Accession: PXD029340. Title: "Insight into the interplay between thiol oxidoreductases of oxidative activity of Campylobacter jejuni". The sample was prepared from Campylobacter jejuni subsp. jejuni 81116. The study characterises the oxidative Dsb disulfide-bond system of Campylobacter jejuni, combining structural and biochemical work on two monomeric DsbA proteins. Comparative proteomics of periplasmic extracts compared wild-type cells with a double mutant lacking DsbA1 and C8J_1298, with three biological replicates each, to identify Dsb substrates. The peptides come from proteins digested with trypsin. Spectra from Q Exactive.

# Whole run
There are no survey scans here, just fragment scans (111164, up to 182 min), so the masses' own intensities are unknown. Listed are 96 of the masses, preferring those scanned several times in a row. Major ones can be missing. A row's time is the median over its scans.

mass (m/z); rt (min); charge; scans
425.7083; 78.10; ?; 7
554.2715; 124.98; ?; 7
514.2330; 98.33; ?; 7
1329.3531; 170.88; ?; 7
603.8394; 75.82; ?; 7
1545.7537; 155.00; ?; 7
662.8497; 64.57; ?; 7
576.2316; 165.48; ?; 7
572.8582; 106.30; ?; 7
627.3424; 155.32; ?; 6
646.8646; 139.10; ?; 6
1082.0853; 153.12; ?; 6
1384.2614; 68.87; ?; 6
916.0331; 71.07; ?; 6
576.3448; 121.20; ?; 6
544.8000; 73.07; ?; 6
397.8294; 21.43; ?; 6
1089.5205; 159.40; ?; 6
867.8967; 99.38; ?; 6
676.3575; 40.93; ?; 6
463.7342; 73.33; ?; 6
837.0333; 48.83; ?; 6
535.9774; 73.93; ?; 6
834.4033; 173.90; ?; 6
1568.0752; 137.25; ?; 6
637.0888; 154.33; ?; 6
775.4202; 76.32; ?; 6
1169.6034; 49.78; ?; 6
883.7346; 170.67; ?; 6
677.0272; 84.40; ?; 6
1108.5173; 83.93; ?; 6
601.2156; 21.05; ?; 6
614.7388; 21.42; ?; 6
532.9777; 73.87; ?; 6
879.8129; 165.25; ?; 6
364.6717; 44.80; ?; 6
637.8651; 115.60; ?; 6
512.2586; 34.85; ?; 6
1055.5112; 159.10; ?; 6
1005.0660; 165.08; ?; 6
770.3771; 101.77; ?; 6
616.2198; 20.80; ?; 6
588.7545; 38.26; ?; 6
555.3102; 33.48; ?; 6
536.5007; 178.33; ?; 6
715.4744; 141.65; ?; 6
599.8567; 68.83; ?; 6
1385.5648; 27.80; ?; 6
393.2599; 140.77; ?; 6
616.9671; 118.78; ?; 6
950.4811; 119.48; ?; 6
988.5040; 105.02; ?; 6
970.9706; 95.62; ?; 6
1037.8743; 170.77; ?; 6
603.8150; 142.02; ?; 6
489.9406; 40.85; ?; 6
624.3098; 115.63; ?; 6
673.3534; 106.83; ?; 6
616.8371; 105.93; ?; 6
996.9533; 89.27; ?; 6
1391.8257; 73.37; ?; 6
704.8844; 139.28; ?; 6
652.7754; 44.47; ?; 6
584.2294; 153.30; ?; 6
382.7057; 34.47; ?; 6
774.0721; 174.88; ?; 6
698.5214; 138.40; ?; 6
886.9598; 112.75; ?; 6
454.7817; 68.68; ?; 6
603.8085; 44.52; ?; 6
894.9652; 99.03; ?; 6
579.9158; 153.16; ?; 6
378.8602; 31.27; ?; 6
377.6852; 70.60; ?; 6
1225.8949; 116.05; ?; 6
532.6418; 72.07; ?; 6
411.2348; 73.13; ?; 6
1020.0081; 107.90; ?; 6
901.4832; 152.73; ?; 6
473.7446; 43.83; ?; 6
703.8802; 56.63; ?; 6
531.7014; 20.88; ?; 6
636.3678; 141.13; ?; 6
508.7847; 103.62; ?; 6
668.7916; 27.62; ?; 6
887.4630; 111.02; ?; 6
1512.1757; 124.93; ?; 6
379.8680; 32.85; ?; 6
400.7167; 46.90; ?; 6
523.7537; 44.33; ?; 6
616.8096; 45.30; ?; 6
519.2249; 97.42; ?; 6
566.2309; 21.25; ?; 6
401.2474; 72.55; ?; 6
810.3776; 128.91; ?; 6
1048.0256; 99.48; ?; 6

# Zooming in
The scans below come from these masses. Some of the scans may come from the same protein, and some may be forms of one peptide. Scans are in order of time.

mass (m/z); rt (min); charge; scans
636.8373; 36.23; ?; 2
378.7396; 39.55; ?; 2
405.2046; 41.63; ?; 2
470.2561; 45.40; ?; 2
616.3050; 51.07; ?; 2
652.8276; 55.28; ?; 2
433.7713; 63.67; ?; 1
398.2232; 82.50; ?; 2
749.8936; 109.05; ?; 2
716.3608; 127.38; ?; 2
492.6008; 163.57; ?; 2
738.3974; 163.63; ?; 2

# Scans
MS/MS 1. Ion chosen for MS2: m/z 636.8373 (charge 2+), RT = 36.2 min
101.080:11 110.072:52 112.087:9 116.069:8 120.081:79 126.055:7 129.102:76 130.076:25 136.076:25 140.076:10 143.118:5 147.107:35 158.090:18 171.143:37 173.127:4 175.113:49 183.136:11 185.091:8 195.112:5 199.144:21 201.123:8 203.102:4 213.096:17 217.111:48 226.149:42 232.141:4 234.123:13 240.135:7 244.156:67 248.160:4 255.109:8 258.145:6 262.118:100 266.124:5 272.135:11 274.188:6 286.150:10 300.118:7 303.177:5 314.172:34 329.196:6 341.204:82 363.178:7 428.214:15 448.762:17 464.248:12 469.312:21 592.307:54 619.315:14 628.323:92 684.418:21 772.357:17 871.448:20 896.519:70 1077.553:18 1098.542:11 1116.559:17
Annotation:
R-NH3 immonium 112.087
y1-NH3 158.090
y2 232.141
b2-NH3 255.109
b2 272.135
y3-NH3 286.150
y3 303.177
prec-NH3++ 628.323
b7 772.357
b11 1098.542
y11 1116.559
Top candidate: RDESVNAVVAGR
Estimated confidence: fairly high, 85%
Close rivals: n/a
Protein: Lysine--tRNA ligase (lysS, A8FKI8)

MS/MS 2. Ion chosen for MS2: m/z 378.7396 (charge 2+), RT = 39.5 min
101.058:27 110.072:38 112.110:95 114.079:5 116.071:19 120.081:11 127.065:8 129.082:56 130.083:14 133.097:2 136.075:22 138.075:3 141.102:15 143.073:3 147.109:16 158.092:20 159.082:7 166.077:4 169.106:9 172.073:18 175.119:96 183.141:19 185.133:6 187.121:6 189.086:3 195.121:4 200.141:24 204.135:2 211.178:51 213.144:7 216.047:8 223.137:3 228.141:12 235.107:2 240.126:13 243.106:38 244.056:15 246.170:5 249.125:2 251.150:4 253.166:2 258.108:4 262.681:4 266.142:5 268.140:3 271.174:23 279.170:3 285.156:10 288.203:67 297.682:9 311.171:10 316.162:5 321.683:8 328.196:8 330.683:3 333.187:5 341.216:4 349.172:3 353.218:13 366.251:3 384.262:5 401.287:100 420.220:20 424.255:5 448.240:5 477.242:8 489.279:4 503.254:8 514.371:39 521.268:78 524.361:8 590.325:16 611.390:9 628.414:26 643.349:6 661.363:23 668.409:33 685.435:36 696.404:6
Annotation:
y1-NH3 158.092
y1 175.119
b3 243.106
y2-NH3 271.174
int GNI 285.156
y2 288.203
int NII 341.216
y3-NH3 384.262
y3 401.287
y4 514.371
y5-NH3 611.390
y5 628.414
y6-NH3 668.409
y6 685.435
Top candidate: AGNIIIR
Estimated confidence: high, 99%
Close rivals: n/a
Protein: Large ribosomal subunit protein bL27 (rpmA, A8FJQ0)

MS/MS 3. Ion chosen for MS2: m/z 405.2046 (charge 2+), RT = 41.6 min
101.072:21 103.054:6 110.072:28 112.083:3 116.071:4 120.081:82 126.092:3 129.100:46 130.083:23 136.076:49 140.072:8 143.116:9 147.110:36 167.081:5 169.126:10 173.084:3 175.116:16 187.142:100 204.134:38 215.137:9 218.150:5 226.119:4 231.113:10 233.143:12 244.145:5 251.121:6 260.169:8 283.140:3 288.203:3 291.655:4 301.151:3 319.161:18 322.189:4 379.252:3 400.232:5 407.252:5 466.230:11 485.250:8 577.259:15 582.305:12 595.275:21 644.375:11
Annotation:
F immonium 120.081
y1 147.110
a2 187.142
y2 204.134
b2 215.137
y3-H2O 301.151
y3 319.161
y4 466.230
y5-H2O 577.259
y5 595.275
Top candidate: TIEFDGK
Estimated confidence: high, 99%
Close rivals: n/a
Protein: Lysine--tRNA ligase (lysS, A8FKI8)

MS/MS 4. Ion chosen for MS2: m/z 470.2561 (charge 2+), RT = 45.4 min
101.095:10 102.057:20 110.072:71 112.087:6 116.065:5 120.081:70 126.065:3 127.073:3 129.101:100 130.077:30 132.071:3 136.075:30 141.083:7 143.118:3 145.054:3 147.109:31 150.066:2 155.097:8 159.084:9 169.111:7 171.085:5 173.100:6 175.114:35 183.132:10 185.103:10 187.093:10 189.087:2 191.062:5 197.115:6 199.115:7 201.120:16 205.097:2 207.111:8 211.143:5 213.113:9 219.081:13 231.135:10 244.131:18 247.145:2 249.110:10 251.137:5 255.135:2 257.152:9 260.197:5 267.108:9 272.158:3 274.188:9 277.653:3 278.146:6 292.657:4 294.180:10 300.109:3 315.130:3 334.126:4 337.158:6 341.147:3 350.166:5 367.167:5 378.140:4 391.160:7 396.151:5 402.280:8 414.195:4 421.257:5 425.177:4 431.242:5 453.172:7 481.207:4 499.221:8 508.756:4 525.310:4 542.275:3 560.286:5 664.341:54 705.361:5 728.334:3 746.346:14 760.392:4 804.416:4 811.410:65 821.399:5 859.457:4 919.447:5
Annotation:
R-NH3 immonium 112.087
F immonium 120.081
y2 274.188
int FGGE 391.160
y3 421.257
y6 664.341
y7 811.410
Top candidate: KFGGEFVR
Estimated confidence: fairly high, 95%
Close rivals: n/a
Protein: Large ribosomal subunit protein bL27 (rpmA, A8FJQ0)

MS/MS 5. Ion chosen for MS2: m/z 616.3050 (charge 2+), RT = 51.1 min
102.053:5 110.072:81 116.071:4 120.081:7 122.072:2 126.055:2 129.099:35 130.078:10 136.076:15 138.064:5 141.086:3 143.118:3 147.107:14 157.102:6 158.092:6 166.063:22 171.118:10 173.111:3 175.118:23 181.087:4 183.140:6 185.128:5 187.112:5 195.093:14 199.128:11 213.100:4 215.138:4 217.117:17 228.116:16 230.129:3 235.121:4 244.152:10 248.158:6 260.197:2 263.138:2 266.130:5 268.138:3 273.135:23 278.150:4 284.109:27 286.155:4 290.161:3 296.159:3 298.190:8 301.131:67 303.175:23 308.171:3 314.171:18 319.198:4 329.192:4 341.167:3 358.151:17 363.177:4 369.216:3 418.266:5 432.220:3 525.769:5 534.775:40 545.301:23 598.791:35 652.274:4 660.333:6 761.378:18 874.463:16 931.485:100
Annotation:
H immonium 110.072
Y immonium 136.076
y1-NH3 158.092
y1 175.118
int LT 215.138
a2 273.135
y2-NH3 286.155
b2 301.131
y2 303.175
int HGL 308.171
b3 358.151
y3 432.220
y9-H2O++ 525.769
y9++ 534.775
y4 545.301
y5 660.333
y6 761.378
y7 874.463
y8 931.485
Top candidate: YHGLTDIEQR
Estimated confidence: high, 99%
Close rivals: n/a
Protein: Lysine--tRNA ligase (lysS, A8FKI8)

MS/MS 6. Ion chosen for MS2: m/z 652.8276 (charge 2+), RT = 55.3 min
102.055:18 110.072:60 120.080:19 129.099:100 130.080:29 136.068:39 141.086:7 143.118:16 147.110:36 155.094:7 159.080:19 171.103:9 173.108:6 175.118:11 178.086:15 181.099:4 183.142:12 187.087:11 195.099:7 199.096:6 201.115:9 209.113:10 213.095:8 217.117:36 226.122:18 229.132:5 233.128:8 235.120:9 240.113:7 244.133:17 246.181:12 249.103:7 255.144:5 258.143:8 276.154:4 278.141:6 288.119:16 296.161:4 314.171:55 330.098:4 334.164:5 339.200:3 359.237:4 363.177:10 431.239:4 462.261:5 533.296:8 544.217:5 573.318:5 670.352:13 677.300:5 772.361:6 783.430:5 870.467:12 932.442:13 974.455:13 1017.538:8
Annotation:
E immonium 102.055
H immonium 110.072
F immonium 120.080
y1 147.110
y2 246.181
b3 288.119
y4 462.261
y5 533.296
y6 670.352
b7 772.361
y7 783.430
y8 870.467
y9 1017.538
Top candidate: TGEFSLHASEVK
Estimated confidence: high, 99%
Close rivals: n/a
Protein: Lysine--tRNA ligase (lysS, A8FKI8)

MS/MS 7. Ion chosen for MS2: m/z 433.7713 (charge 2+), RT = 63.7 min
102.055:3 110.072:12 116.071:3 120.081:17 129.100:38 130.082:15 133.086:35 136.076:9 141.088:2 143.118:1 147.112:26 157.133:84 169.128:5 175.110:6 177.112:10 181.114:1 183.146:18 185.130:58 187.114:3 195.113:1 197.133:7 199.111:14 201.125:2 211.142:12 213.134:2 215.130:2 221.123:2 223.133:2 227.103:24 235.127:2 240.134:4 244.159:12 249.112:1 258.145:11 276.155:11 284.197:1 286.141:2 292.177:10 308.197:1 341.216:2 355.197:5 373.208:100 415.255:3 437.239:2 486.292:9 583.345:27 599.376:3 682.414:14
Annotation:
E immonium 102.055
y1 147.112
a2 157.133
b2 185.130
int PL 211.142
int PE 227.103
y2-H2O 258.145
y2 276.155
b3 284.197
y5++ 292.177
int PLP 308.197
y3-H2O 355.197
y3 373.208
int PLPE 437.239
y4 486.292
y5 583.345
y6 682.414
Top candidate: AIVPLPEK
Estimated confidence: high, 99%
Close rivals: n/a
Protein: Lysine--tRNA ligase (lysS, A8FKI8)

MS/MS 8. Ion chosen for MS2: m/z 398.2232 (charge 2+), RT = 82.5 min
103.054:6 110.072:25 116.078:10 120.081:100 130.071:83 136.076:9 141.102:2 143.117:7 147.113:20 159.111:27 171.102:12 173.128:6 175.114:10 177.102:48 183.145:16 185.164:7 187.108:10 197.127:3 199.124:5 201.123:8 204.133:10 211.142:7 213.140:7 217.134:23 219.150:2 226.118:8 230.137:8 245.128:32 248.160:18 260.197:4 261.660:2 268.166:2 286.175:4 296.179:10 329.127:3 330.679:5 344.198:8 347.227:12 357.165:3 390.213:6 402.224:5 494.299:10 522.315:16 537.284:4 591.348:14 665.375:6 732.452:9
Annotation:
F immonium 120.081
y1 147.113
a2 177.102
y2 248.160
y5++ 296.179
int PFV 344.198
y3 347.227
y4 494.299
y5 591.348
Top candidate: GFPFVTK
Estimated confidence: medium, 80%
Close rivals: n/a
Protein: Lysine--tRNA ligase (lysS, A8FKI8), if the peptide is right

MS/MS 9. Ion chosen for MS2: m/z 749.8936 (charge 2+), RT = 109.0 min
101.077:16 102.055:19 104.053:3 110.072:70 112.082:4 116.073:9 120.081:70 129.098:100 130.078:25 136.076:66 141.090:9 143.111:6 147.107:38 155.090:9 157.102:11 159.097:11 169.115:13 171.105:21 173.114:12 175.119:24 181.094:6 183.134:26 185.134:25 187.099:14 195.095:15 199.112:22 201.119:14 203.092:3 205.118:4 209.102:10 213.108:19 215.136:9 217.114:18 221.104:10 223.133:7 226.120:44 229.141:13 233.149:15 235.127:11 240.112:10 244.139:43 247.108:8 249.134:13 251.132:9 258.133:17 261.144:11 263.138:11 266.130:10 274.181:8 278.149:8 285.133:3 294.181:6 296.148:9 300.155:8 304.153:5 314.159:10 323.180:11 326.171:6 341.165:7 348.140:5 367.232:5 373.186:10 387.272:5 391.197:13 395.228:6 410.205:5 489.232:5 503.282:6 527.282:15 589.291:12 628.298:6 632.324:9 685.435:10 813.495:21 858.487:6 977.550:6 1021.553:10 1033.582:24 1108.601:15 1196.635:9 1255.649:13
Annotation:
E immonium 102.055
F immonium 120.081
Y immonium 136.076
b2-H2O 226.120
b3-H2O 373.186
b3 391.197
y4 503.282
y5 632.324
y7 858.487
y8 1021.553
y10 1255.649
Top candidate: DKFSYILEQVEK
Estimated confidence: fairly high, 85%
Close rivals: n/a
Protein: Lysine--tRNA ligase (lysS, A8FKI8)

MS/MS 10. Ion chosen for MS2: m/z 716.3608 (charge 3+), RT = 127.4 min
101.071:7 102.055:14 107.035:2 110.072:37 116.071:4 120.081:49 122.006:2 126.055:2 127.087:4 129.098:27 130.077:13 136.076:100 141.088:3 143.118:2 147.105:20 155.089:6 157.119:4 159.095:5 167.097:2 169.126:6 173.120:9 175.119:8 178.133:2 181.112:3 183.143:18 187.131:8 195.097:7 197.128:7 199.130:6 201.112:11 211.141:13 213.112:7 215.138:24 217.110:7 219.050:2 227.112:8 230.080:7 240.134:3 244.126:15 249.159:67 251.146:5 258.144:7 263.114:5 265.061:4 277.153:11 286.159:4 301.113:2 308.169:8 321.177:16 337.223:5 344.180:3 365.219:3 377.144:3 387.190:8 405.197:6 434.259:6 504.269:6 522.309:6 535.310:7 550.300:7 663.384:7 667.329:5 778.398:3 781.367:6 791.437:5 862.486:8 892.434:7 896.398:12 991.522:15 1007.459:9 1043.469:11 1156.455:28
Annotation:
Q immonium 101.071
E immonium 102.055
H immonium 110.072
F immonium 120.081
Y immonium 136.076
a2 215.138
y4-NH3++ 244.126
y2-H2O 258.144
int FDN 377.144
y3-H2O 387.190
y3 405.197
y4 504.269
b5 550.300
b6 663.384
y5 667.329
y6 781.367
b7 791.437
b8 862.486
y7 896.398
b9 991.522
y8 1043.469
Top candidate: LELGHLQAELFDNYVEEK
Estimated confidence: high, 99%
Close rivals: n/a
Protein: Lysine--tRNA ligase (lysS, A8FKI8)

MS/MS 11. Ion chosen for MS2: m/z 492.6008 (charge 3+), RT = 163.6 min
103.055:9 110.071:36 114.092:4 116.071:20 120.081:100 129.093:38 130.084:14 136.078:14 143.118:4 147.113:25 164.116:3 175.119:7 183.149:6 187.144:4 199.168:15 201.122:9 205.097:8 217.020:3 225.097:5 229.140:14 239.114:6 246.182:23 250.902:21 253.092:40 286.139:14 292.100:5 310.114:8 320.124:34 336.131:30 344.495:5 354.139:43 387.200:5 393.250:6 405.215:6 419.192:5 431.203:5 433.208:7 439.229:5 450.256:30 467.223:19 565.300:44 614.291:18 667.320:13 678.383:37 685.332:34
Annotation:
H immonium 110.071
F immonium 120.081
y1-NH3 130.084
y1 147.113
int GF 205.097
a2 225.097
int HT 239.114
y2 246.182
b2 253.092
int IDG 286.139
int DGF 320.124
b3-H2O 336.131
b3 354.139
y3 393.250
int DGFV 419.192
int IDGF 433.208
a4 439.229
b4 467.223
y5 565.300
b5 614.291
b6-H2O 667.320
y6 678.383
b6 685.332
Top candidate: DHTIFALIDGFVK
Estimated confidence: high, 99%
Close rivals: n/a
Protein: Large ribosomal subunit protein bL27 (rpmA, A8FJQ0)

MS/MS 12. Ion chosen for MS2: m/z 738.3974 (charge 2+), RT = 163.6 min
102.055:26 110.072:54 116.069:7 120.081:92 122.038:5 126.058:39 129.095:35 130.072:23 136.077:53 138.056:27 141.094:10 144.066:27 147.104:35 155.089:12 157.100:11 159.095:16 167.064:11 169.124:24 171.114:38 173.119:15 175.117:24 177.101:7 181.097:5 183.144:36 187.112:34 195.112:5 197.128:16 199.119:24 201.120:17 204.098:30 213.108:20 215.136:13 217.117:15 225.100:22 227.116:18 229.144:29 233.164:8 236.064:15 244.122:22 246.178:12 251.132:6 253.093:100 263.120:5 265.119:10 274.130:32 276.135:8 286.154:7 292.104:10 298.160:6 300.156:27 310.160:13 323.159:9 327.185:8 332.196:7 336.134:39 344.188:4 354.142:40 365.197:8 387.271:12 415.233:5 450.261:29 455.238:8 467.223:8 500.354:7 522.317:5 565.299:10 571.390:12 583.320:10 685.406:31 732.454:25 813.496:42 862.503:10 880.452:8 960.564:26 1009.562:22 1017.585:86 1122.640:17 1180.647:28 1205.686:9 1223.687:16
The same neutral mass as scan 11, at another charge and at about the same time. Recurring here: scan 11's b2, b3, b4, y2 and y5.
Annotation:
H immonium 110.072
F immonium 120.081
a2 225.100
y2 246.178
b2 253.093
int IFA 332.196
b3-H2O 336.134
b3 354.142
b4 467.223
y5 565.299
y8 862.503
y9 1009.562
y10 1122.640
y11-H2O 1205.686
y11 1223.687
Top candidate: DHTIFALIDGFVK
Estimated confidence: high, 99%
Close rivals: n/a
Protein: Large ribosomal subunit protein bL27 (rpmA, A8FJQ0)

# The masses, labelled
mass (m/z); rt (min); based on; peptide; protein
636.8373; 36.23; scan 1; RDESVNAVVAGR; lysS
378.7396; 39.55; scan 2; AGNIIIR; rpmA
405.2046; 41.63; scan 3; TIEFDGK; lysS
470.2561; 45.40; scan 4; KFGGEFVR; rpmA
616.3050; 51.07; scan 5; YHGLTDIEQR; lysS
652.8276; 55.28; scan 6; TGEFSLHASEVK; lysS
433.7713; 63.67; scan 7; AIVPLPEK; lysS
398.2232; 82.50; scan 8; GFPFVTK (uncertain); lysS, if the peptide is right
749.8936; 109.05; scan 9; DKFSYILEQVEK; lysS
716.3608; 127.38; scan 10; LELGHLQAELFDNYVEEK; lysS
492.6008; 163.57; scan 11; DHTIFALIDGFVK; rpmA
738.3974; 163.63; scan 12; DHTIFALIDGFVK; rpmA

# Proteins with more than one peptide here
- Scans 1, 3, 5, 6, 7, 9 and 10: 7 peptides of Lysine--tRNA ligase (lysS, A8FKI8). These scans cover residues 40-63, 123-134, 139-156, 300-306 and 355-372 of its 501 residues. Scan 8 may belong here too.
- Scans 2, 4, 11 and 12: 3 peptides of Large ribosomal subunit protein bL27 (rpmA, A8FJQ0). These scans cover residues 25-39 and 56-68 of its 84 residues.